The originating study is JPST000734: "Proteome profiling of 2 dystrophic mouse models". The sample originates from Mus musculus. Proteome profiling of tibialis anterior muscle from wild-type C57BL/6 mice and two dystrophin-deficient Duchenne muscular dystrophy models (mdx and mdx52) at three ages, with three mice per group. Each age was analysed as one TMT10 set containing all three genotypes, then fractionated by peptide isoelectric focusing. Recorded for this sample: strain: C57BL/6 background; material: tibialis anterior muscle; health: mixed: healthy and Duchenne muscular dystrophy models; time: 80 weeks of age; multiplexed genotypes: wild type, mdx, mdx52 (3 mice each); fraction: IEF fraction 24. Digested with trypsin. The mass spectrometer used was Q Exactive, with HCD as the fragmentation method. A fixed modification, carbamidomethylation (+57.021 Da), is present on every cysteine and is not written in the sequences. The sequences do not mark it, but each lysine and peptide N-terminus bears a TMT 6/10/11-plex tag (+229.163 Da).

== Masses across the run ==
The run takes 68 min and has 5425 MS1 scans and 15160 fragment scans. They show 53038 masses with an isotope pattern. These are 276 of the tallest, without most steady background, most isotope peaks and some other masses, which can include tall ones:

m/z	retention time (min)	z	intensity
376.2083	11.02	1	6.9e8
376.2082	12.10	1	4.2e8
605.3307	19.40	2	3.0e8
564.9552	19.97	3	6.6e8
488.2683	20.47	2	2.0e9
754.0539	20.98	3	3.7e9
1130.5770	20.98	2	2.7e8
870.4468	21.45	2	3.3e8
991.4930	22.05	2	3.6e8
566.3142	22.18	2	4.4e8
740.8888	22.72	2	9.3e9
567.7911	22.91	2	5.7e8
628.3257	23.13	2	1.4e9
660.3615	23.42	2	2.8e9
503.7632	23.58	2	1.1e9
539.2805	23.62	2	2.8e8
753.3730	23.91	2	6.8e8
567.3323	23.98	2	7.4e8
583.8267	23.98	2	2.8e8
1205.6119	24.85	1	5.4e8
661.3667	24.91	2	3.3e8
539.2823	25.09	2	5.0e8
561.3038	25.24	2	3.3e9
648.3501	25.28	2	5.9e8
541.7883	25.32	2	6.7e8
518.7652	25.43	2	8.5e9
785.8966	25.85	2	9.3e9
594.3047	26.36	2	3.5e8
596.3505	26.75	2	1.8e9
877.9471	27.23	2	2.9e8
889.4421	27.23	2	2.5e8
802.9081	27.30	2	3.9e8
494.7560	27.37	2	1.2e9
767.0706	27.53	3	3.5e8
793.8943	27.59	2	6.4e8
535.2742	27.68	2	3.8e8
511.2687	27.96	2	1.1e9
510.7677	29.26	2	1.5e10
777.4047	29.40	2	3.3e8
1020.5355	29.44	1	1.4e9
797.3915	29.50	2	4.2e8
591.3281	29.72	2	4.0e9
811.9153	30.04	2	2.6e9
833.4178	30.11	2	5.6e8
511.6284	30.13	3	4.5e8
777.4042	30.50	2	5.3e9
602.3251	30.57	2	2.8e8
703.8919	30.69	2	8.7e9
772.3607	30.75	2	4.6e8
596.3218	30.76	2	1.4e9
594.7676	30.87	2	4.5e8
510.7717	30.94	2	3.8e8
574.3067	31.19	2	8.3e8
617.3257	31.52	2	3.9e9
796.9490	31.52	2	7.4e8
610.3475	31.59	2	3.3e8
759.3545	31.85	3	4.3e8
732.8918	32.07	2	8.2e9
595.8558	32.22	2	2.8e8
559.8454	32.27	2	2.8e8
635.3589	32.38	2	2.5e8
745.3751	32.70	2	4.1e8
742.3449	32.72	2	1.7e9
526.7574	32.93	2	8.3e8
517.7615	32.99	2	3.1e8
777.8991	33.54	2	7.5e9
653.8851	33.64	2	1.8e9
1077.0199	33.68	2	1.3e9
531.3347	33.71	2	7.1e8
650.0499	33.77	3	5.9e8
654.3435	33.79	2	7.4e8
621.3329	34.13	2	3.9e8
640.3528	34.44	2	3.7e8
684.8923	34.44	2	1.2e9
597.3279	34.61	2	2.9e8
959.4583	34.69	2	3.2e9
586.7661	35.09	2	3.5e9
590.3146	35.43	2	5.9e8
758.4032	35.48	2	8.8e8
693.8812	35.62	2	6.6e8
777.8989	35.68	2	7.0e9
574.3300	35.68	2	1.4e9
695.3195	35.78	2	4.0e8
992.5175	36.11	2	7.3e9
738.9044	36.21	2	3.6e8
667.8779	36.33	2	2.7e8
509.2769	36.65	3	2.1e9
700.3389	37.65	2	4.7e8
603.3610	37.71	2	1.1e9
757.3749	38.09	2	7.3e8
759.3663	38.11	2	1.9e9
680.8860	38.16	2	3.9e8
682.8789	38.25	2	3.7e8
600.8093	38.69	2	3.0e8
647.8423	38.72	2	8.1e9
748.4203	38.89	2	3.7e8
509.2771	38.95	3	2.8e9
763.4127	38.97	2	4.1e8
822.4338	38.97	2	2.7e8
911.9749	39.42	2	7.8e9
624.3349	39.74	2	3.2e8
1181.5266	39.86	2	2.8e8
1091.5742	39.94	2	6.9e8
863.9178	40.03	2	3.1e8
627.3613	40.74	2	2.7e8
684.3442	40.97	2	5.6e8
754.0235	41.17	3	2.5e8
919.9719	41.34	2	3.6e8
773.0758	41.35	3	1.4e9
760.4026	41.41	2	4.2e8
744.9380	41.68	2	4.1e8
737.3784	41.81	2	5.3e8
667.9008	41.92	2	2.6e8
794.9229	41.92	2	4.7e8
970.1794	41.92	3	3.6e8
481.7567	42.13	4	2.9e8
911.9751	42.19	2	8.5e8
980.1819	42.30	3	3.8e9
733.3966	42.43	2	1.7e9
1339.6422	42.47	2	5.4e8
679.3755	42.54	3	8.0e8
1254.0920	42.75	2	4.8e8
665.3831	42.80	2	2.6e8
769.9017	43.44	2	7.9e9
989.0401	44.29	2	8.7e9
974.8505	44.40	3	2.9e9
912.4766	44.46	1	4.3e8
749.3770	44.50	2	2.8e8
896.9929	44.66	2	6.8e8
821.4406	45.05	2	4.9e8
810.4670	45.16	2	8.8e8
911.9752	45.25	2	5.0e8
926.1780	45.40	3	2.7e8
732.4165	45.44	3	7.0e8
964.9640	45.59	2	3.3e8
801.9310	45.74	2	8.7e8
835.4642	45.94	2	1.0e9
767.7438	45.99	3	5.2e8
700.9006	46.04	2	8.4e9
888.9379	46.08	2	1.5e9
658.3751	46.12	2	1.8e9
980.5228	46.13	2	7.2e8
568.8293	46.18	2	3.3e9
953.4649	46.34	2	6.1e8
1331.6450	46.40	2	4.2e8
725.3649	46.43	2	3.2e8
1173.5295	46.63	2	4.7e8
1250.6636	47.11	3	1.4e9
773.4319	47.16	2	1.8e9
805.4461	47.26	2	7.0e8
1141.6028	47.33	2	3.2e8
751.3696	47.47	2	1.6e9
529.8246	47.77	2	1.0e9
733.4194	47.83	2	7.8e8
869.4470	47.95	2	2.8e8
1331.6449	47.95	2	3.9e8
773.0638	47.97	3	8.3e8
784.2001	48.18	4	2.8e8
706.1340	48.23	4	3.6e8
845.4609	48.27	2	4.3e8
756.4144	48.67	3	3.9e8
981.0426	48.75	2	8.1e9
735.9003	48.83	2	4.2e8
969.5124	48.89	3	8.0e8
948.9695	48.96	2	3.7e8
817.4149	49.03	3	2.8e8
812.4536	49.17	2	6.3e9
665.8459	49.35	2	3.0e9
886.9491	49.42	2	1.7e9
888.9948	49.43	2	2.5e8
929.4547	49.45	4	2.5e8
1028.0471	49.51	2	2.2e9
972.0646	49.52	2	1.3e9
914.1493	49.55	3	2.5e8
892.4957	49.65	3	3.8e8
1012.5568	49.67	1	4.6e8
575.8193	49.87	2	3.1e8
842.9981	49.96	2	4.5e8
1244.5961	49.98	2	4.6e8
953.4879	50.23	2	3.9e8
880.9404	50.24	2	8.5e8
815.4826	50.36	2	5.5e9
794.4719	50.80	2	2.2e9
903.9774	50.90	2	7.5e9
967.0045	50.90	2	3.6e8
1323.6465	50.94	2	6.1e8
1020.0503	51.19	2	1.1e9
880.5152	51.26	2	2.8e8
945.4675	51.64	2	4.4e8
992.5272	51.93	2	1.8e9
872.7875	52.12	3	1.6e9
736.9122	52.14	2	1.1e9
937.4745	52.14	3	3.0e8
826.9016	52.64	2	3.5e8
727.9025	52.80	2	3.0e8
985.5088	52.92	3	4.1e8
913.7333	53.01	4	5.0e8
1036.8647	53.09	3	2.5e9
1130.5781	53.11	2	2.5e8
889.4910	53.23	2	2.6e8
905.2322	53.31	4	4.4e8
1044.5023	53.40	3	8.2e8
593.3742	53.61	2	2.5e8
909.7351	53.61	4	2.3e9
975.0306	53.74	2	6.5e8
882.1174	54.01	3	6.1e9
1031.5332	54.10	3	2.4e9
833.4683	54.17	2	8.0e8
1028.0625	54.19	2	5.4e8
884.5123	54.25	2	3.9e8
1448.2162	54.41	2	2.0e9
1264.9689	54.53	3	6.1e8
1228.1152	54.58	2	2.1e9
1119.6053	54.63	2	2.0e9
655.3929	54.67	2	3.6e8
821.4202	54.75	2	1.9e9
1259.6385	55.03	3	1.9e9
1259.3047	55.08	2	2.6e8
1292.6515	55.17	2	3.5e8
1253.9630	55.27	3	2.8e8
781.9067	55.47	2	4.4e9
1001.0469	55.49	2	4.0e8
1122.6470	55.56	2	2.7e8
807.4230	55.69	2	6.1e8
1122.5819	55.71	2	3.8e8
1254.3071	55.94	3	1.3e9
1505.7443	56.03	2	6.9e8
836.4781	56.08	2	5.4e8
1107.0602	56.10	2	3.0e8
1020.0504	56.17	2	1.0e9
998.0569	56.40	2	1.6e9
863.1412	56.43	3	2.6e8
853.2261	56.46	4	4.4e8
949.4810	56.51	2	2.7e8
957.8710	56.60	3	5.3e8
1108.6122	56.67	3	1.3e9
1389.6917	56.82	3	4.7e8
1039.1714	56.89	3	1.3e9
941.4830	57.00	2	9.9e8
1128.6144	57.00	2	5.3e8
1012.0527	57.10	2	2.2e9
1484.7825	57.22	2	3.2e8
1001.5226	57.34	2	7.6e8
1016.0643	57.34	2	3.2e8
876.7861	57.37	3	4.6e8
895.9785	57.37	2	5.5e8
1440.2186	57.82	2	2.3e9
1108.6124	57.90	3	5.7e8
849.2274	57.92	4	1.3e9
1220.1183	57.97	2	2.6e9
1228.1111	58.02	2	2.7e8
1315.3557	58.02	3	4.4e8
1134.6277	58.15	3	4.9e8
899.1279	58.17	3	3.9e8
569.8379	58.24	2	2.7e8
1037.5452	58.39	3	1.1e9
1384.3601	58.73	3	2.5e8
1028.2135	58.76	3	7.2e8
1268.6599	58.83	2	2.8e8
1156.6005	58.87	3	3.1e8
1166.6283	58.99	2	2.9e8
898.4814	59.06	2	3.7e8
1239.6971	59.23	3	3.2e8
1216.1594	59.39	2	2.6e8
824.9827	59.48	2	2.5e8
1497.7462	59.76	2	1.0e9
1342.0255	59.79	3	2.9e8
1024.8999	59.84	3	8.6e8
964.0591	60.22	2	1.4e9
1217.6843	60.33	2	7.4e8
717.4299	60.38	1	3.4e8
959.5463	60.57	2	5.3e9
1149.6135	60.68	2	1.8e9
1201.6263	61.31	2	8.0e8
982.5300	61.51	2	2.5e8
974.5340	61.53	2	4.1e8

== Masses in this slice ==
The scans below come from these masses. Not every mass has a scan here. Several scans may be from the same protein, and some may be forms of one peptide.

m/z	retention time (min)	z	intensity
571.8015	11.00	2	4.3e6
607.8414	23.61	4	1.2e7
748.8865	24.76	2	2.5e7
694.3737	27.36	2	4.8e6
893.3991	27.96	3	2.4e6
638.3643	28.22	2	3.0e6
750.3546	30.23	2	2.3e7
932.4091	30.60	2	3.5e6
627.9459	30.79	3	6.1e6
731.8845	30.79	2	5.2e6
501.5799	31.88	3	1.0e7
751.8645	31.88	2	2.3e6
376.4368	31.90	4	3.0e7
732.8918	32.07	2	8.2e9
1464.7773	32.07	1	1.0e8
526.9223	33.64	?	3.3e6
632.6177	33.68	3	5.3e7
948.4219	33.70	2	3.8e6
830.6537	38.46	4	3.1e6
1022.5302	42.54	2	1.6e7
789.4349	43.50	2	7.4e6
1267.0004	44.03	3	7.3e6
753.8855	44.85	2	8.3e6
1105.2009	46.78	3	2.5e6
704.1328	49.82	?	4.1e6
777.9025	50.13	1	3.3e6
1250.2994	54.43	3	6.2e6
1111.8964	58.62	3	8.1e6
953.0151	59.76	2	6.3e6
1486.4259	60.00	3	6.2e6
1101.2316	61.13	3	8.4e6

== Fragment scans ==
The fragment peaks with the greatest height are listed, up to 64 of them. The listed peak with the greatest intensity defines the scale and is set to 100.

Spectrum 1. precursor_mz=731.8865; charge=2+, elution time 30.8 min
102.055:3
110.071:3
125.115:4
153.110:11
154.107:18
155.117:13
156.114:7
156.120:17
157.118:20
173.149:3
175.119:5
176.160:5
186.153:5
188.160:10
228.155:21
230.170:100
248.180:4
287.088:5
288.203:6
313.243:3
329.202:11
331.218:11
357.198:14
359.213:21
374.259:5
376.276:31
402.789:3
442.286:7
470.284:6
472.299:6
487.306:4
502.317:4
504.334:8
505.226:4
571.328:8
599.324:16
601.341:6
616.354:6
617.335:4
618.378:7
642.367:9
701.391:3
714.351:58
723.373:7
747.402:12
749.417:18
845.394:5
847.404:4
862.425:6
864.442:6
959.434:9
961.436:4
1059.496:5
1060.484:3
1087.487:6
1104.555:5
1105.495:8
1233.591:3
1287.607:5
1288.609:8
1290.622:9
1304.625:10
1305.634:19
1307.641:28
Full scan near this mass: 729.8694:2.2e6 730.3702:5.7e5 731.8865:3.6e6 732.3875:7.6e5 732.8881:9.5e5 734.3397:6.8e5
Best candidate: ELED[-18.0106]M[+15.9949]NQK (90%)
Protein: Troponin I, fast skeletal muscle (Tnni2, P13412)
Peaks accounted for: 102.06 is E immonium; 230.17 is intact tag; 331.22 is a(1); 359.21 is b(1); 376.28 is y(1); 472.30 is b(2); 487.31 is y(2)-NH3; 504.33 is y(2); 601.34 is b(3); 618.38 is y(3); 723.37 is precursor-NH3++; 747.40 is y(4)-H2O; 845.39 is b(5); 862.43 is y(5); 959.43 is b(6); 1059.50 is a(7); 1087.49 is b(7); 1104.56 is y(7)

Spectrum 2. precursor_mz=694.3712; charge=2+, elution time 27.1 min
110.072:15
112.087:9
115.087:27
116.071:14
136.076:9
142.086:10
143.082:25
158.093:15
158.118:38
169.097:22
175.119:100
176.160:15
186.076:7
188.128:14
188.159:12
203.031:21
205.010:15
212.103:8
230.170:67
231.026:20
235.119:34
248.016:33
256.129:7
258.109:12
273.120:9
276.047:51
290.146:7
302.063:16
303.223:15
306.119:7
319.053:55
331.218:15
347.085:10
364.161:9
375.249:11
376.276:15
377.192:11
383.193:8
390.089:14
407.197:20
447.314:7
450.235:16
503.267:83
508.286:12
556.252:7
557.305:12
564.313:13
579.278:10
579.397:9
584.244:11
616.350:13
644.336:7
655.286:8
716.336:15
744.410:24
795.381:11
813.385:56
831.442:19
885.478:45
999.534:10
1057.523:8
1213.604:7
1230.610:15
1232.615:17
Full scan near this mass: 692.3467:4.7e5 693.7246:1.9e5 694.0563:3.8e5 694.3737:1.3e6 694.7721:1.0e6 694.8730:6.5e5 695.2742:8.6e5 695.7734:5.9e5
Best candidate: TGDLQSPAVDR (99%)
Protein: Myosin XVIIIb (Myo18b, E9PV66)
Peaks accounted for: 112.09 is R-NH3 immonium; 158.09 is y(1)-NH3; 175.12 is y(1); 230.17 is intact tag; 256.13 is int(SPA); 273.12 is y(2)-NH3; 290.15 is y(2); 303.22 is a(1); 331.22 is b(1); 383.19 is int(PAVD); 503.27 is b(3); 557.31 is y(5); 616.35 is b(4); 644.34 is y(6); 744.41 is b(5); 831.44 is b(6); 885.48 is y(8); 999.53 is b(8); 1057.52 is y(10)

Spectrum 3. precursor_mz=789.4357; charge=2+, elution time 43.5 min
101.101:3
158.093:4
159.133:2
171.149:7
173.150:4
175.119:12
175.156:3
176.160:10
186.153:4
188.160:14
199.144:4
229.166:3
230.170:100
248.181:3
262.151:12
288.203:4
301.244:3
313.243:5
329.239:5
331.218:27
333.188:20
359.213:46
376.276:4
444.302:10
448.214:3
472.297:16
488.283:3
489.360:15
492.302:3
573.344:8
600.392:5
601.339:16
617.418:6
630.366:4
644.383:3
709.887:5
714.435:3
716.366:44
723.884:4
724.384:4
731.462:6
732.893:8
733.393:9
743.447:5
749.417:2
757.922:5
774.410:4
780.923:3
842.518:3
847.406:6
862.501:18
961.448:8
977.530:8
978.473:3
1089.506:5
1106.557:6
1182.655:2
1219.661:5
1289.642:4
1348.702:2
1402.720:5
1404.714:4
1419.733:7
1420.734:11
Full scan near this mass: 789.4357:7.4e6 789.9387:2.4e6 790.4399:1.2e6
Against scan 1, this peptide measures about 115.10 Da heavier. Recurring here: that scan's b(1), b(2) and b(3). Shifted by that mass: scan 1's y(5) to 977.53 (y(6) here), y(7) to 1219.66 (y(8) here).
Best candidate: ELEDMNQKL (99%)
Protein: Troponin I, fast skeletal muscle (Tnni2, P13412)
Peaks accounted for: 230.17 is intact tag; 331.22 is a(1); 359.21 is b(1); 444.30 is a(2); 472.30 is b(2); 489.36 is y(2); 573.34 is a(3); 600.39 is y(3)-NH3; 601.34 is b(3); 617.42 is y(3); 714.44 is y(4)-NH3; 716.37 is b(4); 723.88 is b(8)++; 724.38 is b(8)++ isotope; 731.46 is y(4); 780.92 is precursor-NH3++; 847.41 is b(5); 862.50 is y(5); 961.45 is b(6); 977.53 is y(6); 1089.51 is b(7); 1219.66 is y(8)

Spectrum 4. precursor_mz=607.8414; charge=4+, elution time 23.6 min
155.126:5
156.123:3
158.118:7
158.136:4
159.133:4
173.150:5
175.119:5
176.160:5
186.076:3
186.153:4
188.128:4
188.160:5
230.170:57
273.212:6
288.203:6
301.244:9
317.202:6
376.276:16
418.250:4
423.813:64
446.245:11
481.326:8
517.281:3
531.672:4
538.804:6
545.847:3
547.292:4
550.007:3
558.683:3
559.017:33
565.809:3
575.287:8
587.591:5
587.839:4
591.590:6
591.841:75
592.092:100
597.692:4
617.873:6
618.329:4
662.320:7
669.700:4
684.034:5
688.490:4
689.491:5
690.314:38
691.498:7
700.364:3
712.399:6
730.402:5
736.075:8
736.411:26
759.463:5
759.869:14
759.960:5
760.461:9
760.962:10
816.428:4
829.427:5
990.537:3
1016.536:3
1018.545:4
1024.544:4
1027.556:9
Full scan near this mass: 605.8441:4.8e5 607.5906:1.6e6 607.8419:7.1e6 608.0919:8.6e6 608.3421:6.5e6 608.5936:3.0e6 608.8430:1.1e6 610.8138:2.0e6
Best candidate: SEEDM[+15.9949]KGSEDLKK (99%)
Protein: Myoglobin (Mb, P04247)
Peaks accounted for: 230.17 is intact tag; 317.20 is b(1); 376.28 is y(1); 418.25 is a(2); 423.81 is y(3)++; 446.25 is b(2); 481.33 is y(4)++; 545.85 is y(5)++; 547.29 is a(3); 575.29 is b(3); 591.84 is precursor-CH4SO++++; 592.09 is precursor-CH4SO++++ isotope; 617.87 is y(7)++; 662.32 is a(4); 690.31 is b(4)

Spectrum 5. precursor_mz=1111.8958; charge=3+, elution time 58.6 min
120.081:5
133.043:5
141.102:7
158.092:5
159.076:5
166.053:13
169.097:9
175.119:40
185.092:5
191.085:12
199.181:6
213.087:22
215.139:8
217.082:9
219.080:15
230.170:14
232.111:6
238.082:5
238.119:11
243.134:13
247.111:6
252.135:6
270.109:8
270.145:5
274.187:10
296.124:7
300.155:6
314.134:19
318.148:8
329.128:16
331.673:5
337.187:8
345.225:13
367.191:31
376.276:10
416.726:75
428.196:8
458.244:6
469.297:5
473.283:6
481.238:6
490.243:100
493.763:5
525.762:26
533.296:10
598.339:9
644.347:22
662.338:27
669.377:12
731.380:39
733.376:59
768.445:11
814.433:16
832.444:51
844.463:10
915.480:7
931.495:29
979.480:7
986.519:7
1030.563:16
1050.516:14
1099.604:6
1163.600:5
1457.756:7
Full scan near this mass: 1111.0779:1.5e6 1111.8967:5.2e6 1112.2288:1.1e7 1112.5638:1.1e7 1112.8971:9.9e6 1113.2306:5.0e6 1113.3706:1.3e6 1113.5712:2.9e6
Best candidate: M[+15.9949]GVEAVM[+15.9949]ALLEGTPDTPACVVSLSGNQAVR (99%)
Protein: ATP-dependent 6-phosphofructokinase, muscle type (Pfkm, P47857)
Peaks accounted for: 133.04 is C(cam) immonium; 158.09 is y(1)-NH3; 175.12 is y(1); 230.17 is intact tag; 252.14 is int(TPA-H2O); 270.15 is int(TPA); 274.19 is y(2); 296.12 is int(TPD-H2O); 300.16 is int(VEA); 314.13 is int(TPD); 318.15 is int(AVM[+15.9949]); 329.13 is int(PAC); 345.23 is y(3); 428.20 is int(PACV); 469.30 is b(3)-CH4SO; 473.28 is y(4); 533.30 is b(3); 598.34 is b(4)-CH4SO; 644.35 is y(6); 662.34 is b(4); 669.38 is b(5)-CH4SO; 731.38 is y(7); 733.38 is b(5); 768.45 is b(6)-CH4SO; 814.43 is b(6)-H2O; 832.44 is b(6); 844.46 is y(8); 915.48 is b(7)-CH4SO; 931.50 is y(9); 979.48 is b(7); 986.52 is b(8)-CH4SO; 1030.56 is y(10); 1050.52 is b(8); 1099.60 is b(9)-CH4SO; 1163.60 is b(9); 1457.76 is y(14)

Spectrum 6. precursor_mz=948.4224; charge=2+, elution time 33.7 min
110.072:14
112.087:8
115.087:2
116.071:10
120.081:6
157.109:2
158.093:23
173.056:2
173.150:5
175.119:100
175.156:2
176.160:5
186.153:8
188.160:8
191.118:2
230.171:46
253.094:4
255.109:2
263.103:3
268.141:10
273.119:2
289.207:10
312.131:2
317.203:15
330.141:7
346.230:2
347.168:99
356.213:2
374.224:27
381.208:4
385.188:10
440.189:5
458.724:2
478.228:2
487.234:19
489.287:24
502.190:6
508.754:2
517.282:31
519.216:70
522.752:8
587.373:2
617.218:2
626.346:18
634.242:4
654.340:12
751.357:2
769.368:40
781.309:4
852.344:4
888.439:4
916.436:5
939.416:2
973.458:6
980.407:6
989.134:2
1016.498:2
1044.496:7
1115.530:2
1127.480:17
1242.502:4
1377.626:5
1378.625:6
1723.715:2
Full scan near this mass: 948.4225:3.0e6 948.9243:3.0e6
Best candidate: SGE[+14.0157]HDFGAAFDGDGDR (90%)
Protein: Phosphoglucomutase-1 (Pgm1, Q9D0F9)
Peaks accounted for: 110.07 is H immonium; 112.09 is R-NH3 immonium; 120.08 is F immonium; 157.11 is y(1)-H2O; 158.09 is y(1)-NH3; 173.06 is int(DG); 175.12 is y(1); 230.17 is intact tag; 253.09 is int(HD); 263.10 is int(DF); 273.12 is y(2)-NH3; 289.21 is a(1); 317.20 is b(1); 330.14 is y(3)-NH3; 346.23 is a(2); 347.17 is y(3); 356.21 is b(2)-H2O; 374.22 is b(2); 489.29 is a(3); 502.19 is y(5)-NH3; 517.28 is b(3); 519.22 is y(5); 522.75 is b(8)++; 617.22 is y(6)-NH3; 626.35 is a(4); 634.24 is y(6); 654.34 is b(4); 751.36 is b(5)-H2O; 769.37 is b(5); 781.31 is y(7); 852.34 is y(8); 888.44 is a(6); 916.44 is b(6); 939.42 is precursor-H2O++; 973.46 is b(7); 980.41 is y(10); 1016.50 is a(8); 1044.50 is b(8); 1115.53 is b(9); 1127.48 is y(11); 1242.50 is y(12); 1377.63 is b(11); 1378.63 is b(11) isotope

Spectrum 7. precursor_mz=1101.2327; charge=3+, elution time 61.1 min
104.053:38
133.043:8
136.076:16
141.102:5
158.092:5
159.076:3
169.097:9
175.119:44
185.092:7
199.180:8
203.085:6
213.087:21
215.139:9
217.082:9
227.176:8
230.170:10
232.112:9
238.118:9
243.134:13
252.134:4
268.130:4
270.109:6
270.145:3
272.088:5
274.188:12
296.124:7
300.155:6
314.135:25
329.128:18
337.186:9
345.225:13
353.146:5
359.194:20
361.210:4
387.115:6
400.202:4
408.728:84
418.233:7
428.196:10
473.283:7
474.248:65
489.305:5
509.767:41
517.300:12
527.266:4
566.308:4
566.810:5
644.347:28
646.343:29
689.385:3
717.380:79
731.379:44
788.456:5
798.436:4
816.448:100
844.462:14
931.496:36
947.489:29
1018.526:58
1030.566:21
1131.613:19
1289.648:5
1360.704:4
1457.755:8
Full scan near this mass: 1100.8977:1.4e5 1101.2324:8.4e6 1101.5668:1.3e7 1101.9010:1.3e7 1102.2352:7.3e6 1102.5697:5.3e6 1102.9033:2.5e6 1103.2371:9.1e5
Relative to scan 5, the neutral mass is about 31.99 Da lighter. The peaks in common include scan 5's y(3), y(4), y(6), y(7), y(8), y(9), y(10) and y(14). Shifted by that mass: scan 5's b(7) to 947.49, b(8) to 1018.53, b(9) to 1131.61.
Best candidate: MGVEAVMALLEGTPDTPACVVSLSGNQAVR (99%)
Protein: ATP-dependent 6-phosphofructokinase, muscle type (Pfkm, P47857)
Peaks accounted for: 104.05 is M immonium; 133.04 is C(cam) immonium; 141.10 is int(PA-CO); 158.09 is y(1)-NH3; 159.08 is int(GT); 169.10 is int(PA); 175.12 is y(1); 185.09 is int(PD-CO); 199.18 is int(LL-CO); 203.09 is int(MA); 213.09 is int(PD); 215.14 is int(LE-CO); 217.08 is int(DT); 227.18 is int(LL); 230.17 is intact tag; 243.13 is int(LE); 252.13 is int(TPA-H2O); 270.15 is int(TPA); 274.19 is y(2); 296.12 is int(TPD-H2O); 300.16 is int(VEA); 314.14 is int(TPD); 329.13 is int(PAC); 345.23 is y(3); 361.21 is b(1); 418.23 is b(2); 428.20 is int(PACV); 473.28 is y(4); 489.31 is a(3); 517.30 is b(3); 527.27 is int(PACVV); 644.35 is y(6); 646.34 is b(4); 689.39 is a(5); 717.38 is b(5); 731.38 is y(7); 788.46 is a(6); 798.44 is b(6)-H2O; 816.45 is b(6); 844.46 is y(8); 931.50 is y(9); 947.49 is b(7); 1018.53 is b(8); 1030.57 is y(10); 1131.61 is b(9); 1360.70 is y(13); 1457.76 is y(14)

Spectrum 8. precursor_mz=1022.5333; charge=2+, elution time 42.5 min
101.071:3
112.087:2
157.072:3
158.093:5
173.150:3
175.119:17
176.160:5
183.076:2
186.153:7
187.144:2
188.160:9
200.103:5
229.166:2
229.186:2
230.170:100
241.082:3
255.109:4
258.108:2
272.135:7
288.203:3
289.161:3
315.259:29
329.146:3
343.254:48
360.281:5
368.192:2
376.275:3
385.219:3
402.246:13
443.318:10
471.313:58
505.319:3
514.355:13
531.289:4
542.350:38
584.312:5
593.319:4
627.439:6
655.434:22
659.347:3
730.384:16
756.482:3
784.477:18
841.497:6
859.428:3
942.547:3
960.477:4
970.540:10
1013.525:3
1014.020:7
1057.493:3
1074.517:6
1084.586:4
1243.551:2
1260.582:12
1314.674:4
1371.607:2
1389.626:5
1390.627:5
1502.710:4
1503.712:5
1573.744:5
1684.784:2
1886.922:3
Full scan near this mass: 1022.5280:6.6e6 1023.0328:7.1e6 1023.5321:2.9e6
Best candidate: LQALEGENTEAQELNR (99%)
Protein: FYVE and coiled-coil domain-containing protein 1 (Fyco1, Q8VDC1)
Peaks accounted for: 101.07 is Q immonium; 112.09 is R-NH3 immonium; 158.09 is y(1)-NH3; 175.12 is y(1); 200.10 is int(QA); 230.17 is intact tag; 258.11 is int(QE); 272.14 is y(2)-NH3; 289.16 is y(2); 315.26 is a(1); 329.15 is int(EAQ); 343.25 is b(1); 385.22 is y(3)-NH3; 402.25 is y(3); 443.32 is a(2); 471.31 is b(2); 514.36 is a(3); 531.29 is y(4); 542.35 is b(3); 627.44 is a(4); 655.43 is b(4); 659.35 is y(5); 730.38 is y(6); 756.48 is a(5); 784.48 is b(5); 841.50 is b(6); 859.43 is y(7); 942.55 is a(7); 960.48 is y(8); 970.54 is b(7); 1013.53 is precursor-H2O++; 1014.02 is precursor-NH3++; 1057.49 is y(9)-NH3; 1074.52 is y(9); 1084.59 is b(8); 1243.55 is y(11)-NH3; 1260.58 is y(11); 1314.67 is b(10); 1371.61 is y(12)-H2O; 1389.63 is y(12); 1390.63 is y(12) isotope; 1502.71 is y(13); 1503.71 is y(13) isotope; 1573.74 is y(14); 1684.78 is y(15)-NH3

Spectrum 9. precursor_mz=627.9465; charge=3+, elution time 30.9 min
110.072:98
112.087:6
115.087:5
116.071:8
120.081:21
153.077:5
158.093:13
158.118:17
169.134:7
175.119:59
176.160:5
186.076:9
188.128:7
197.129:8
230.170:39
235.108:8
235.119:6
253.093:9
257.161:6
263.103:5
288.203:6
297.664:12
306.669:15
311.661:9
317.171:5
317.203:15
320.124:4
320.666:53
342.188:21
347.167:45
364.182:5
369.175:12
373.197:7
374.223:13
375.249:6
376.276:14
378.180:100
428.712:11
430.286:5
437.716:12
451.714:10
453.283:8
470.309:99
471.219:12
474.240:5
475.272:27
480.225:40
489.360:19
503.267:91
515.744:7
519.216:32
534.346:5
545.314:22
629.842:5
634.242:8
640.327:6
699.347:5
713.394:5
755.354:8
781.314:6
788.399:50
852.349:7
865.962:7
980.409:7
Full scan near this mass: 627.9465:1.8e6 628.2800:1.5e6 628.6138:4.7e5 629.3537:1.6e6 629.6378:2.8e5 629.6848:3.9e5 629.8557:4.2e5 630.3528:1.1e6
Against scan 6, this peptide measures about 14.01 Da lighter. The peaks in common include that scan's b(2), y(1), y(3), y(5), y(6), y(7), y(8) and y(10). Moved by the same mass, divided by the ion's charge: scan 6's b(3) to 503.27, b(4) to 640.33, b(5) to 755.35, b(8)++ to 515.74.
Best candidate: SGEHDFGAAFDGDGDR (99%)
Protein: Phosphoglucomutase-1 (Pgm1, Q9D0F9)
Peaks accounted for: 110.07 is H immonium; 112.09 is R-NH3 immonium; 120.08 is F immonium; 158.09 is y(1)-NH3; 175.12 is y(1); 230.17 is intact tag; 235.11 is int(DF-CO); 253.09 is int(HD); 263.10 is int(DF); 311.66 is b(4)-H2O++; 317.20 is b(1); 320.12 is int(DFG); 320.67 is b(4)++; 347.17 is y(3); 369.18 is b(5)-H2O++; 374.22 is b(2); 378.18 is b(5)++; 451.71 is b(6)++; 471.22 is b(7)-H2O++; 475.27 is a(3); 480.23 is b(7)++; 503.27 is b(3); 515.74 is b(8)++; 519.22 is y(5); 634.24 is y(6); 640.33 is b(4); 755.35 is b(5); 781.31 is y(7); 852.35 is y(8); 980.41 is y(10)

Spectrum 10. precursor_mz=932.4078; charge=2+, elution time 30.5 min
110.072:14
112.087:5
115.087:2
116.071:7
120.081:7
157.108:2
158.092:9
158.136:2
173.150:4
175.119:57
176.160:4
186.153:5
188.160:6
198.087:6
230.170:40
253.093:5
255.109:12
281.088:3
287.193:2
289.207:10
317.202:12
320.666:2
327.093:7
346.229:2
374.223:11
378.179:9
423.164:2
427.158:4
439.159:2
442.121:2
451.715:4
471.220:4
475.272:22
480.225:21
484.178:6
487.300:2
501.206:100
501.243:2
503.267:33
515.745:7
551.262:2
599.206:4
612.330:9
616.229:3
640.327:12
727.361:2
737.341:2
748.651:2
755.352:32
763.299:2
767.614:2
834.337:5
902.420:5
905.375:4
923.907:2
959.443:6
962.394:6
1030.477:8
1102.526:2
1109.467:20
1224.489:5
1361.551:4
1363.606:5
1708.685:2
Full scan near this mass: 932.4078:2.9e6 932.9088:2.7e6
Compared with scan 9, this peptide measures about 18.02 Da lighter. Shared peaks include that scan's b(1), b(2), b(3), b(4), b(5), b(8)++ and y(1). Moved by the same mass: scan 9's y(5) to 501.21, y(6) to 616.23, y(7) to 763.30, y(8) to 834.34, y(10) to 962.39.
Best candidate: SGEHDFGAAFDGDGD[-18.0106]R (65%); SGEHDFGAAFDGD[-18.0106]GDR (20%)
Same sequence; the site is what is uncertain.
Protein: Phosphoglucomutase-1 (Pgm1, Q9D0F9)
Peaks accounted for under the best match: 110.07 is H immonium; 112.09 is R-NH3 immonium; 120.08 is F immonium; 157.11 is y(1)-H2O; 158.09 is y(1)-NH3; 175.12 is y(1); 230.17 is intact tag; 253.09 is int(HD); 255.11 is y(2)-NH3; 289.21 is a(1); 317.20 is b(1); 327.09 is int(GDGD[-18.0106]); 346.23 is a(2); 374.22 is b(2); 427.16 is y(4)-NH3; 439.16 is int(GEHD); 475.27 is a(3); 484.18 is y(5)-NH3; 501.21 is y(5); 503.27 is b(3); 515.75 is b(8)++; 551.26 is b(9)++; 599.21 is y(6)-NH3; 612.33 is a(4); 616.23 is y(6); 640.33 is b(4); 727.36 is a(5); 737.34 is b(5)-H2O; 755.35 is b(5); 763.30 is y(7); 834.34 is y(8); 902.42 is b(6); 905.38 is y(9); 959.44 is b(7); 962.39 is y(10); 1030.48 is b(8); 1109.47 is y(11); 1224.49 is y(12); 1361.55 is y(13); 1363.61 is b(11)

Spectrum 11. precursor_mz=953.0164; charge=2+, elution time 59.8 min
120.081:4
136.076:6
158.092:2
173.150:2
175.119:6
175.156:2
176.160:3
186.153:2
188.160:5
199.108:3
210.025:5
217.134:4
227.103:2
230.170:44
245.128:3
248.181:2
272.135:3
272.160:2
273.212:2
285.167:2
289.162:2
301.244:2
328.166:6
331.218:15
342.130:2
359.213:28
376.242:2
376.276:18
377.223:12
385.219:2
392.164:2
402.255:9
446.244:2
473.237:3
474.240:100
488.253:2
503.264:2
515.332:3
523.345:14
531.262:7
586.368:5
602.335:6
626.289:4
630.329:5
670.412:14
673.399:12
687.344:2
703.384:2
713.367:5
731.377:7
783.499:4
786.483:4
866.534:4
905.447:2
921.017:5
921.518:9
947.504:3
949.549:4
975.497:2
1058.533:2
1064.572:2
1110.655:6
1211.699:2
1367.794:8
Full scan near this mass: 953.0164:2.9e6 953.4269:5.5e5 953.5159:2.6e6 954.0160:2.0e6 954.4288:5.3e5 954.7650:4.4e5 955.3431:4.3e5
Best candidate: EDGVTPFM[+15.9949]IFFK (99%)
Protein: Translationally-controlled tumor protein (Tpt1, P63028)
Peaks accounted for: 120.08 is F immonium; 199.11 is int(TP); 217.13 is int(PF-CO); 230.17 is intact tag; 245.13 is int(PF); 331.22 is a(1); 359.21 is b(1); 376.28 is y(1); 392.16 is int(PFM[+15.9949]); 446.24 is a(2); 474.24 is b(2); 503.26 is a(3); 523.35 is y(2); 531.26 is b(3); 602.34 is a(4); 630.33 is b(4); 670.41 is y(3); 703.38 is a(5); 713.37 is b(5)-H2O; 731.38 is b(5); 783.50 is y(4); 866.53 is y(5)-CH4SO; 921.02 is precursor-CH4SO++; 921.52 is precursor-CH4SO++ isotope; 947.50 is a(7); 975.50 is b(7); 1058.53 is b(8)-CH4SO; 1110.66 is y(7)-CH4SO; 1211.70 is y(8)-CH4SO; 1367.79 is y(10)-CH4SO

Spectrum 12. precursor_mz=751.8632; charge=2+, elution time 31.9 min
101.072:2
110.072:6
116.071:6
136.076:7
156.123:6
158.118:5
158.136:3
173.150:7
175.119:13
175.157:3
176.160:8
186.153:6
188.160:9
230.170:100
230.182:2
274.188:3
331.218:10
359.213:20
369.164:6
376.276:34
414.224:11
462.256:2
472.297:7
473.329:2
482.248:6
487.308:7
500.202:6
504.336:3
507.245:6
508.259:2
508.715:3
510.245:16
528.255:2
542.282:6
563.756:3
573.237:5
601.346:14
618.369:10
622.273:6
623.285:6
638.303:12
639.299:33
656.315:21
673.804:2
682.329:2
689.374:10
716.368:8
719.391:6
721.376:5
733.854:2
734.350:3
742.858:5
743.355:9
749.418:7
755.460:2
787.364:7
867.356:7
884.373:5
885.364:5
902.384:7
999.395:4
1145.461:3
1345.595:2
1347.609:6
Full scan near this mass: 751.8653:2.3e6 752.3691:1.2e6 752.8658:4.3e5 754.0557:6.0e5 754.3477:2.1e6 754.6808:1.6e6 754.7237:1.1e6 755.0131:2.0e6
Relative to scan 3, the neutral mass is about 75.14 Da lighter. The peaks in common include scan 3's b(1), b(2) and b(3). Shifted by that mass: scan 3's y(6) to 902.38 (y(5) here).
Best candidate: ELEDMNQK and a calcium ion in place of two protons (+37.947 Da), position not fixed by the fragments (90%)
Protein: Troponin I, fast skeletal muscle (Tnni2, P13412)
Peaks accounted for: 101.07 is Q immonium; 230.17 is intact tag; 331.22 is a(1); 359.21 is b(1); 376.28 is y(1); 472.30 is b(2); 487.31 is y(2)-NH3; 504.34 is y(2); 563.76 is y(7)-H2O++; 601.35 is b(3); 618.37 is y(3); 742.86 is precursor-H2O++; 743.36 is precursor-NH3++; 749.42 is y(4); 867.36 is b(5)-H2O; 884.37 is y(5)-H2O; 885.36 is b(5); 902.38 is y(5); 999.40 is b(6)

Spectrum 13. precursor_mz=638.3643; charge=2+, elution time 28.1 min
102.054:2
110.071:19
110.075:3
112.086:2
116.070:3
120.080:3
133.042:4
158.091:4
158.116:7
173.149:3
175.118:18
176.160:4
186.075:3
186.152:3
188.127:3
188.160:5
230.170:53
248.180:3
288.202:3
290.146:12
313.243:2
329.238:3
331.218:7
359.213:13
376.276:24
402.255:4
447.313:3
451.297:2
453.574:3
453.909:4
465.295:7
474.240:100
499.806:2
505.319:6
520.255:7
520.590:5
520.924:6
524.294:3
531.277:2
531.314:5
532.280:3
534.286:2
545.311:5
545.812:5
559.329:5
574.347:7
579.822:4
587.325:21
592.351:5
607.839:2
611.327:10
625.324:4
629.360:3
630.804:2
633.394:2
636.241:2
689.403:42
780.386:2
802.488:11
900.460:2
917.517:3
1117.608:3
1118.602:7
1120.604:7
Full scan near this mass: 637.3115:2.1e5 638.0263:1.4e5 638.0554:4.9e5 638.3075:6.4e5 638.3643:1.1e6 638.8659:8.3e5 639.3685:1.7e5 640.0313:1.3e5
Best candidate: EDIPSEK (99%)
Protein: Astrocytic phosphoprotein PEA-15 (Pea15, Q62048)
Peaks accounted for: 102.05 is E immonium; 230.17 is intact tag; 331.22 is a(1); 359.21 is b(1); 376.28 is y(1); 474.24 is b(2); 505.32 is y(2); 559.33 is a(3); 587.33 is b(3); 592.35 is y(3); 629.36 is precursor-H2O++; 689.40 is y(4); 802.49 is y(5); 900.46 is b(6); 917.52 is y(6)

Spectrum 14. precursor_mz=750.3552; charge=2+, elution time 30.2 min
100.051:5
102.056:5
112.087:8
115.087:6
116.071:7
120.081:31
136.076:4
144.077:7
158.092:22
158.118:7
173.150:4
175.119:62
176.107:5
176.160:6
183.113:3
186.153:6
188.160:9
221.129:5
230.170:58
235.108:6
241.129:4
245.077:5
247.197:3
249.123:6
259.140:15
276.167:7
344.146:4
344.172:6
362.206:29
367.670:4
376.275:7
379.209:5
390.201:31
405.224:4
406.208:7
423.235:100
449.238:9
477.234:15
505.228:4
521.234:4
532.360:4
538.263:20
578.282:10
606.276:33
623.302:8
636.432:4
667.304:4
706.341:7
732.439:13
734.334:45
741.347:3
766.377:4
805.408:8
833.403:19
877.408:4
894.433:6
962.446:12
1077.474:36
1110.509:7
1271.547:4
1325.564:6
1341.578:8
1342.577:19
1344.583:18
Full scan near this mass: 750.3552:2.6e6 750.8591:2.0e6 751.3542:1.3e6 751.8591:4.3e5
Best candidate: CSEQVEDFTR (99%)
Protein: COX assembly mitochondrial protein homolog (Cmc1, Q9CPZ8)
Peaks accounted for: 102.06 is E immonium; 112.09 is R-NH3 immonium; 120.08 is F immonium; 158.09 is y(1)-NH3; 175.12 is y(1); 221.13 is int(FT-CO); 230.17 is intact tag; 245.08 is int(ED); 249.12 is int(FT); 259.14 is y(2)-NH3; 276.17 is y(2); 344.15 is int(VED); 362.21 is a(1); 390.20 is b(1); 405.22 is y(3)-H2O; 406.21 is y(3)-NH3; 423.24 is y(3); 449.24 is a(2); 477.23 is b(2); 521.23 is y(4)-NH3; 538.26 is y(4); 578.28 is a(3); 606.28 is b(3); 667.30 is y(5); 706.34 is a(4); 734.33 is b(4); 741.35 is precursor-H2O++; 766.38 is y(6); 805.41 is a(5); 833.40 is b(5); 877.41 is y(7)-NH3; 894.43 is y(7); 962.45 is b(6); 1077.47 is b(7); 1110.51 is y(9)

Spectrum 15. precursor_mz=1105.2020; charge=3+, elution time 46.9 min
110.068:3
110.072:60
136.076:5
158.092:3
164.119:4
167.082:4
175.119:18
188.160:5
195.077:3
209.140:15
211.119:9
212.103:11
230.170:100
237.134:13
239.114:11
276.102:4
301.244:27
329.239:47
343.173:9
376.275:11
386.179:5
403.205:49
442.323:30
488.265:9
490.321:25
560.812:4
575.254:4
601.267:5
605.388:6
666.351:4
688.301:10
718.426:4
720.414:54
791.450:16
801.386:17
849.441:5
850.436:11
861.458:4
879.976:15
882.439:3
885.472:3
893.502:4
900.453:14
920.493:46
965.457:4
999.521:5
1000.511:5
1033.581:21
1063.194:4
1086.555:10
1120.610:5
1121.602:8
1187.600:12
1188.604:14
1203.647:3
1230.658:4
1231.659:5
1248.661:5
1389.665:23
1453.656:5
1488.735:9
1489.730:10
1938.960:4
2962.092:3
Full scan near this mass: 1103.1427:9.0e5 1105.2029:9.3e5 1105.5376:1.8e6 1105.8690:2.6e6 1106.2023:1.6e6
Best candidate: VLYDAELSQM[+15.9949]QTHVSDTSVVLSM[+15.9949]DNNR (90%)
Peaks accounted for: 110.07 is H immonium; 136.08 is Y immonium; 158.09 is y(1)-NH3; 175.12 is y(1); 209.14 is int(HV-CO); 211.12 is int(TH-CO); 230.17 is intact tag; 237.13 is int(HV); 239.11 is int(TH); 276.10 is int(QM[+15.9949]); 301.24 is a(1); 329.24 is b(1); 386.18 is y(3)-NH3; 403.21 is y(3); 442.32 is b(2); 601.27 is y(5)-CH4SO; 605.39 is b(3); 688.30 is y(6)-CH4SO; 720.41 is b(4); 791.45 is b(5); 801.39 is y(7)-CH4SO; 900.45 is y(8)-CH4SO; 920.49 is b(6); 999.52 is y(9)-CH4SO; 1033.58 is b(7); 1086.56 is y(10)-CH4SO; 1120.61 is b(8); 1187.60 is y(11)-CH4SO; 1188.60 is y(11)-CH4SO isotope; 1230.66 is b(9)-H2O; 1231.66 is b(9)-H2O isotope; 1248.66 is b(9); 1389.67 is y(13)-CH4SO; 1453.66 is y(13); 1488.74 is y(14)-CH4SO; 1489.73 is y(14)-CH4SO isotope

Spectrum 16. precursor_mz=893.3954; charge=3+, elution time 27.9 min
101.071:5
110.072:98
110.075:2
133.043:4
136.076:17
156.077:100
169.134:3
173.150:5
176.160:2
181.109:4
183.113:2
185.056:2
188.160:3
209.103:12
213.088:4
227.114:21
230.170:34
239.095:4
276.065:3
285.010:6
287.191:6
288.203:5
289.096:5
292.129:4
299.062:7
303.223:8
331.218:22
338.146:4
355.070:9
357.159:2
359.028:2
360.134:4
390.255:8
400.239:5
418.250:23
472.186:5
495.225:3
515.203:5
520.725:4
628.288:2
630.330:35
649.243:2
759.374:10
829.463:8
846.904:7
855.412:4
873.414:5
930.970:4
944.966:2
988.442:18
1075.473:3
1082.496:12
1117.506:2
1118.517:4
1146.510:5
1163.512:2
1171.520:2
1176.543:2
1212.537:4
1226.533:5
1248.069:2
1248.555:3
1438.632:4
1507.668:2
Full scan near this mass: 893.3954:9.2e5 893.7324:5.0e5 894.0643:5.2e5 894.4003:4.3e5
Best candidate: TSPDENDSAYQVRPVCDCQAH (99%)
Protein: Protein arginine N-methyltransferase 7 (Prmt7, Q922X9)
Peaks accounted for: 101.07 is Q immonium; 110.07 is H immonium; 133.04 is C(cam) immonium; 136.08 is Y immonium; 156.08 is y(1); 209.10 is y(2)-H2O; 213.09 is int(PD); 227.11 is y(2); 230.17 is intact tag; 276.07 is int(CD); 289.10 is int(CQ); 292.13 is int(YQ); 303.22 is a(1); 331.22 is b(1); 338.15 is y(3)-NH3; 357.16 is int(PVC); 360.13 is int(CQA); 390.26 is a(2); 400.24 is b(2)-H2O; 418.25 is b(2); 472.19 is int(PVCD); 515.20 is y(4); 630.33 is b(4); 759.37 is b(5); 846.90 is b(13)++; 855.41 is b(6)-H2O; 873.41 is b(6); 944.97 is b(15)++; 988.44 is b(7); 1075.47 is b(8); 1082.50 is b(17)++; 1118.52 is a(9); 1146.51 is b(9); 1226.53 is b(19)++

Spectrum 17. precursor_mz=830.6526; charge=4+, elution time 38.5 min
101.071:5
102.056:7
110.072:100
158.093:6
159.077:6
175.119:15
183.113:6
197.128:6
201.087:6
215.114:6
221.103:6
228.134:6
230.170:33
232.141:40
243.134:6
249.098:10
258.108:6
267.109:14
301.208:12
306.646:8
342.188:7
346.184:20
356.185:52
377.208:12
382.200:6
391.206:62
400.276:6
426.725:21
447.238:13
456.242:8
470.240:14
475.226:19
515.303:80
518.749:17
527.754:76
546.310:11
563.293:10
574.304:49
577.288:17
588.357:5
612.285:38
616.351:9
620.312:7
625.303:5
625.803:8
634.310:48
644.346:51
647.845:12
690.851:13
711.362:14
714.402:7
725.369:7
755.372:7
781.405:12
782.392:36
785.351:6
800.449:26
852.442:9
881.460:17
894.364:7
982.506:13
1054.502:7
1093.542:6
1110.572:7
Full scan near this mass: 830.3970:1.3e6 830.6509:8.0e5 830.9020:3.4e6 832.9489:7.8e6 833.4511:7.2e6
Best candidate: AVDEHASDVNLETGAELNDQTVGIHENGR (99%)
Protein: STE20-like serine/threonine-protein kinase (Slk, O54988)
Peaks accounted for: 101.07 is Q immonium; 102.06 is E immonium; 110.07 is H immonium; 158.09 is y(1)-NH3; 159.08 is int(AS); 175.12 is y(1); 201.09 is int(AE); 215.11 is y(2)-NH3; 228.13 is int(NL); 230.17 is intact tag; 232.14 is y(2); 243.13 is int(LE); 249.10 is int(EH-H2O); 258.11 is int(GAE); 267.11 is int(EH); 301.21 is b(1); 306.65 is y(5)++; 346.18 is y(3); 382.20 is b(5)-H2O++; 391.21 is b(5)++; 400.28 is b(2); 426.73 is b(6)++; 470.24 is b(7)++; 475.23 is y(4); 515.30 is b(3); 518.75 is b(8)-H2O++; 527.75 is b(8)++; 577.29 is b(9)++; 612.29 is y(5); 616.35 is a(4); 625.30 is b(10)-H2O++; 625.80 is b(10)-NH3++; 634.31 is b(10)++; 644.35 is b(4); 690.85 is b(11)++; 725.37 is y(6); 755.37 is b(12)++; 781.41 is b(5); 782.39 is y(7); 852.44 is b(6); 881.46 is y(8); 982.51 is y(9); 1054.50 is b(8); 1093.54 is y(10)-NH3; 1110.57 is y(10)

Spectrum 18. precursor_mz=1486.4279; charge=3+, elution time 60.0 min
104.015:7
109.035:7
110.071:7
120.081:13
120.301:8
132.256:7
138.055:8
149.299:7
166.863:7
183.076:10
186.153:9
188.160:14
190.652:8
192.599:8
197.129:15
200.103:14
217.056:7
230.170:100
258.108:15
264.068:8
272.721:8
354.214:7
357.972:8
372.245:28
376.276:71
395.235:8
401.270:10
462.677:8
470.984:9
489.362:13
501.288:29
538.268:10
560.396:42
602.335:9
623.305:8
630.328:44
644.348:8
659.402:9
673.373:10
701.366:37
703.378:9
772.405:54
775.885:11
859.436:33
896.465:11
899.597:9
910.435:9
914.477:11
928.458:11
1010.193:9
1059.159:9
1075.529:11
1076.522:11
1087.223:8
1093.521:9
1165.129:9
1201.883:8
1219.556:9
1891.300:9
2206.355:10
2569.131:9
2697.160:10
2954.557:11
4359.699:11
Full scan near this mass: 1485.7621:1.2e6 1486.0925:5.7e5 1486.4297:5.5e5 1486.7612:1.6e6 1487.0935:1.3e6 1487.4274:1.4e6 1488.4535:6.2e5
Best candidate: AAEEAASSFSGLQAQLAQAEQLAQSLQETAHQEQDALK isolated at M+1 (75%); AAEEAASSFSGLQ[+0.9840]AQLAQAEQLAQSLQETAHQEQDALK (5%)
The extra dalton could be deamidation or an isotope peak.
Protein: FYVE and coiled-coil domain-containing protein 1 (Fyco1, Q8VDC1), if the peptide is right
Peaks accounted for under the best match: 110.07 is H immonium; 120.08 is F immonium; 200.10 is int(QA); 230.17 is intact tag; 258.11 is int(EQ); 372.25 is b(2); 376.28 is y(1); 489.36 is y(2); 501.29 is b(3); 560.40 is y(3); 602.34 is a(4); 630.33 is b(4); 673.37 is a(5); 701.37 is b(5); 772.41 is b(6); 859.44 is b(7); 928.46 is b(8)-H2O; 1075.53 is b(9)-H2O

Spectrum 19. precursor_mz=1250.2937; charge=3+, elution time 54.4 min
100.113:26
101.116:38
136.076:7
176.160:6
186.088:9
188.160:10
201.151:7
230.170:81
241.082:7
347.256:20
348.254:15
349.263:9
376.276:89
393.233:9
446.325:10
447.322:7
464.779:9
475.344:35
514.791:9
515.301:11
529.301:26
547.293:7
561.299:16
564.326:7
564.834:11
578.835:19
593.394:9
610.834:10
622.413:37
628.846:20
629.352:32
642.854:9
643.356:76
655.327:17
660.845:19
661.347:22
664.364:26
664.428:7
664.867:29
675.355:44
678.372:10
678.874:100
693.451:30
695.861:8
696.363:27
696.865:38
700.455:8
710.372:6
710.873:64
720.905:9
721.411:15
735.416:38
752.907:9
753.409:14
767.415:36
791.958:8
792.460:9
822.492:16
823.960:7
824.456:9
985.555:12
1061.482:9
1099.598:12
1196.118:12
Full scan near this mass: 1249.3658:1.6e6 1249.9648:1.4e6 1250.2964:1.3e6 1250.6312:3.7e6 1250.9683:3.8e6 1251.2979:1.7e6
Best candidate: M[+15.9949]KEEEAEALLAGQEDSNGCINYEAFVK (40%)
Peaks accounted for: 136.08 is Y immonium; 230.17 is intact tag; 376.28 is y(1); 475.34 is y(2); 561.30 is b(5)++; 622.41 is y(3); 693.45 is y(4); 696.87 is b(8)++; 822.49 is y(5); 985.56 is y(6); 1099.60 is y(7)

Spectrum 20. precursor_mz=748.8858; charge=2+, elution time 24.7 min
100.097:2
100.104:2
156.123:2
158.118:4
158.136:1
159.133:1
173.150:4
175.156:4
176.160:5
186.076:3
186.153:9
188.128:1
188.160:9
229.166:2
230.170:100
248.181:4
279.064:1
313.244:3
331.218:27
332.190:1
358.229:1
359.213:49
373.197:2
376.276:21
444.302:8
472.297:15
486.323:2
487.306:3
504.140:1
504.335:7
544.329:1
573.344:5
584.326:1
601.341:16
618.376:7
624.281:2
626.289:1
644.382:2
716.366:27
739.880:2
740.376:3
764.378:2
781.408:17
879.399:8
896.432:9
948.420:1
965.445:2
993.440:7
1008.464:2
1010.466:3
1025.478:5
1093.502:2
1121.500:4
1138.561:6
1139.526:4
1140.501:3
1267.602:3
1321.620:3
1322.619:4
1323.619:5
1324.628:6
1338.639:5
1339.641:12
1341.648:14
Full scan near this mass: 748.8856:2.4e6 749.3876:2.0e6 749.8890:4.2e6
Relative to scan 12, the neutral mass is about 5.95 Da lighter. The peaks in common include scan 12's b(1), b(2), b(3), y(1), y(2) and y(3). Moved by the same mass: scan 12's b(5) to 879.40, b(6) to 993.44, y(5) to 896.43.
Best candidate: ELEDM[+31.9898]NQK (90%)
Protein: Troponin I, fast skeletal muscle (Tnni2, P13412)
Peaks accounted for: 230.17 is intact tag; 279.06 is int(DM[+31.9898]); 331.22 is a(1); 359.21 is b(1); 376.28 is y(1); 444.30 is a(2); 472.30 is b(2); 486.32 is y(2)-H2O; 487.31 is y(2)-NH3; 504.34 is y(2); 573.34 is a(3); 601.34 is b(3); 618.38 is y(3); 716.37 is b(4); 739.88 is precursor-H2O++; 740.38 is precursor-NH3++; 764.38 is y(4)-NH3; 781.41 is y(4); 879.40 is b(5); 896.43 is y(5); 965.45 is a(6); 993.44 is b(6); 1025.48 is y(6); 1093.50 is a(7); 1121.50 is b(7); 1138.56 is y(7)

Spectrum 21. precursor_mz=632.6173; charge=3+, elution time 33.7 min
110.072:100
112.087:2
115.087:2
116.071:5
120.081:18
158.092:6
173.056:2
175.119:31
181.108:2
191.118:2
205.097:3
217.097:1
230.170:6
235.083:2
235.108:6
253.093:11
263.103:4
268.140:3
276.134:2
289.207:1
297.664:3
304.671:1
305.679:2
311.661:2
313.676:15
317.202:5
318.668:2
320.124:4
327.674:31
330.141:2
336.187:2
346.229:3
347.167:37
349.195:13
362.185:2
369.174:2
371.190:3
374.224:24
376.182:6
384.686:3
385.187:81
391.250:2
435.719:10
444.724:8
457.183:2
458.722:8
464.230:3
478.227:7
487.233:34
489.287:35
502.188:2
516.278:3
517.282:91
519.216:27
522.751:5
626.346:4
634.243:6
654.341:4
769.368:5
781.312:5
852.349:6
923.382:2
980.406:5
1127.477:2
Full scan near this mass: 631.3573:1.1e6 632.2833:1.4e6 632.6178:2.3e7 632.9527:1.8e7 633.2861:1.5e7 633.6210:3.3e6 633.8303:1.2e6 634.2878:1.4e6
The same neutral mass as scan 6, in a different charge state and at about the same time. The peaks in common include scan 6's y(1), y(3), y(5), y(6), y(7), y(8), y(10) and y(11).
Best candidate: SGE[+14.0157]HDFGAAFDGDGDR (90%)
Protein: Phosphoglucomutase-1 (Pgm1, Q9D0F9)
Peaks accounted for: 110.07 is H immonium; 112.09 is R-NH3 immonium; 120.08 is F immonium; 158.09 is y(1)-NH3; 173.06 is int(DG); 175.12 is y(1); 205.10 is int(FG); 230.17 is intact tag; 235.11 is int(DF-CO); 253.09 is int(HD); 263.10 is int(DF); 276.13 is int(FGA); 289.21 is a(1); 317.20 is b(1); 318.67 is b(4)-H2O++; 320.12 is int(DFG); 327.67 is b(4)++; 330.14 is y(3)-NH3; 346.23 is a(2); 347.17 is y(3); 374.22 is b(2); 376.18 is b(5)-H2O++; 385.19 is b(5)++; 457.18 is int(HDFG); 458.72 is b(6)++; 478.23 is b(7)-H2O++; 487.23 is b(7)++; 489.29 is a(3); 502.19 is y(5)-NH3; 517.28 is b(3); 519.22 is y(5); 522.75 is b(8)++; 626.35 is a(4); 634.24 is y(6); 654.34 is b(4); 769.37 is b(5); 781.31 is y(7); 852.35 is y(8); 923.38 is y(9); 980.41 is y(10); 1127.48 is y(11)

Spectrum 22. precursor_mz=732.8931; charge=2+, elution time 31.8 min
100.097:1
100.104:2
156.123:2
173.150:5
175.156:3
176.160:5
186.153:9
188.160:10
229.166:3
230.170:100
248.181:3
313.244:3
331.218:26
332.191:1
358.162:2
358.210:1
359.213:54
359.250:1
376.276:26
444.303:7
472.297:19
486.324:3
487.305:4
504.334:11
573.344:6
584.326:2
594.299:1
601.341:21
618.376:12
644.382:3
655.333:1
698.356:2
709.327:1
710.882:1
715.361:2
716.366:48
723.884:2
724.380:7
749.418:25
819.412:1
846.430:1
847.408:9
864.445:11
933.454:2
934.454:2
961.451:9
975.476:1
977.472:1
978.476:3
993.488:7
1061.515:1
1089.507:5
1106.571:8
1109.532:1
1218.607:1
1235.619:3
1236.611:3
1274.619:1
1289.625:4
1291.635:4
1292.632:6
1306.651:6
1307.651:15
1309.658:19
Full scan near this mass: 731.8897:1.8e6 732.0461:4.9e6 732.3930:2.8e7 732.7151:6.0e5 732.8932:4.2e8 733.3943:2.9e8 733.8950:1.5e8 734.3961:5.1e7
Relative to scan 20, the neutral mass is about 31.99 Da lighter. The peaks in common include that scan's b(1), b(2), b(3), b(4), y(1), y(2) and y(3). Moved by the same mass: scan 20's b(5) to 847.41, b(6) to 961.45, b(7) to 1089.51, y(4) to 749.42, y(5) to 864.45.
Best candidate: ELEDMNQK (99%)
Protein: Troponin I, fast skeletal muscle (Tnni2, P13412)
Peaks accounted for: 230.17 is intact tag; 331.22 is a(1); 358.16 is int(LED); 359.21 is b(1); 359.25 is y(1)-NH3; 376.28 is y(1); 444.30 is a(2); 472.30 is b(2); 486.32 is y(2)-H2O; 487.31 is y(2)-NH3; 504.33 is y(2); 573.34 is a(3); 601.34 is b(3); 618.38 is y(3); 698.36 is b(4)-H2O; 716.37 is b(4); 723.88 is precursor-H2O++; 724.38 is precursor-NH3++; 749.42 is y(4); 819.41 is a(5); 846.43 is y(5)-H2O; 847.41 is b(5); 864.45 is y(5); 933.45 is a(6); 934.45 is a(6) isotope; 961.45 is b(6); 975.48 is y(6)-H2O; 993.49 is y(6); 1061.52 is a(7); 1089.51 is b(7); 1106.57 is y(7)

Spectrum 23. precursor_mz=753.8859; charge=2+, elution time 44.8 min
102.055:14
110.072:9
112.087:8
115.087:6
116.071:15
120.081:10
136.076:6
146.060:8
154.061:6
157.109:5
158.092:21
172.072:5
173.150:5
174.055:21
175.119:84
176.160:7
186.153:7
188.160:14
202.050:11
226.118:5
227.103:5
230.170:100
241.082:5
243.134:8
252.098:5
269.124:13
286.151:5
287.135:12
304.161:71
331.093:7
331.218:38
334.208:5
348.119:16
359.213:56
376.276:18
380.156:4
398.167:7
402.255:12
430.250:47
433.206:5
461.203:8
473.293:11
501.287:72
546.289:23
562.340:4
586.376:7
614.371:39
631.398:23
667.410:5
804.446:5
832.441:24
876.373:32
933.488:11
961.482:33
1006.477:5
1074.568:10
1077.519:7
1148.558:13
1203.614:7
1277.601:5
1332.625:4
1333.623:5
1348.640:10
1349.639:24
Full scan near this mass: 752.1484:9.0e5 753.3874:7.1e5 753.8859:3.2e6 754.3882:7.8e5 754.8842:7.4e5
Best candidate: EAAIW[+31.9898]ELEER (90%)
Protein: STE20-like serine/threonine-protein kinase (Slk, O54988)
Peaks accounted for: 102.06 is E immonium; 112.09 is R-NH3 immonium; 157.11 is y(1)-H2O; 158.09 is y(1)-NH3; 175.12 is y(1); 230.17 is intact tag; 243.13 is int(EL); 286.15 is y(2)-H2O; 287.14 is y(2)-NH3; 304.16 is y(2); 331.22 is a(1); 348.12 is int(W[+31.9898]E); 359.21 is b(1); 402.26 is a(2); 430.25 is b(2); 433.21 is y(3); 461.20 is int(IW[+31.9898]E); 473.29 is a(3); 501.29 is b(3); 546.29 is y(4); 586.38 is a(4); 614.37 is b(4); 804.45 is a(5); 832.44 is b(5); 876.37 is y(6)-NH3; 933.49 is a(6); 961.48 is b(6); 1006.48 is y(7); 1074.57 is b(7); 1077.52 is y(8); 1148.56 is y(9); 1203.61 is b(8)

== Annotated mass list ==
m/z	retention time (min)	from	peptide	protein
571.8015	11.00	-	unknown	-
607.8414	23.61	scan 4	SEEDM[+15.9949]KGSEDLKK	Mb
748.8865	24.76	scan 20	ELEDM[+31.9898]NQK	Tnni2
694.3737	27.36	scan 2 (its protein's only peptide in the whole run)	TGDLQSPAVDR	Myo18b (rests on one peptide)
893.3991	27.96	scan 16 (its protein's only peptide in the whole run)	TSPDENDSAYQVRPVCDCQAH	Prmt7 (rests on one peptide)
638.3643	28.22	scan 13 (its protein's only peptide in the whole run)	EDIPSEK	Pea15 (rests on one peptide)
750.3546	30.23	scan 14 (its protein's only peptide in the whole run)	CSEQVEDFTR	Cmc1 (rests on one peptide)
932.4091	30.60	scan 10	SGEHDFGAAFDGDGD[-18.0106]R (site uncertain)	Pgm1
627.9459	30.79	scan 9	SGEHDFGAAFDGDGDR	Pgm1
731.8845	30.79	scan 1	ELED[-18.0106]M[+15.9949]NQK	Tnni2
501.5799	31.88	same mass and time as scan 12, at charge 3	ELEDMNQK with a calcium ion in place of two protons (+37.947 Da) (unlocalised)	Tnni2
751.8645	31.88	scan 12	ELEDMNQK + a calcium ion in place of two protons (+37.947 Da) (site open)	Tnni2
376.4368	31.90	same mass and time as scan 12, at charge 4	ELEDMNQK + a calcium ion in place of two protons (+37.947 Da) (site open)	Tnni2
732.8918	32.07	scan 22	ELEDMNQK	Tnni2
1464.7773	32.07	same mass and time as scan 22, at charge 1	ELEDMNQK	Tnni2
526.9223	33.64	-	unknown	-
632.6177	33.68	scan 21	SGE[+14.0157]HDFGAAFDGDGDR	Pgm1
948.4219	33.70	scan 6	SGE[+14.0157]HDFGAAFDGDGDR	Pgm1
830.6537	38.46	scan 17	AVDEHASDVNLETGAELNDQTVGIHENGR	Slk
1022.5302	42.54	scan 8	LQALEGENTEAQELNR	Fyco1
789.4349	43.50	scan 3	ELEDMNQKL	Tnni2
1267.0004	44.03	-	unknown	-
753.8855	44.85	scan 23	EAAIW[+31.9898]ELEER	Slk
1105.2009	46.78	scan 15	VLYDAELSQM[+15.9949]QTHVSDTSVVLSM[+15.9949]DNNR	-
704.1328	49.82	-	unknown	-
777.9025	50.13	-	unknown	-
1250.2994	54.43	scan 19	M[+15.9949]KEEEAEALLAGQEDSNGCINYEAFVK (only a guess)	-
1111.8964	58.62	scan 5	M[+15.9949]GVEAVM[+15.9949]ALLEGTPDTPACVVSLSGNQAVR	Pfkm
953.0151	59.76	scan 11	EDGVTPFM[+15.9949]IFFK	Tpt1
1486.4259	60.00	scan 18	AAEEAASSFSGLQAQLAQAEQLAQSLQETAHQEQDALK isolated at M+1 (uncertain)	Fyco1, if the peptide is right
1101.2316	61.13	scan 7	MGVEAVMALLEGTPDTPACVVSLSGNQAVR	Pfkm

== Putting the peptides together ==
- Scans 1, 3, 12, 20 and 22: 2 peptides of Troponin I, fast skeletal muscle (Tnni2, P13412). These scans cover residues 92-100 of its 182 residues.
- Scans 17 and 23: 2 peptides of STE20-like serine/threonine-protein kinase (Slk, O54988). These scans cover residues 393-421 and 1003-1012 of its 1233 residues.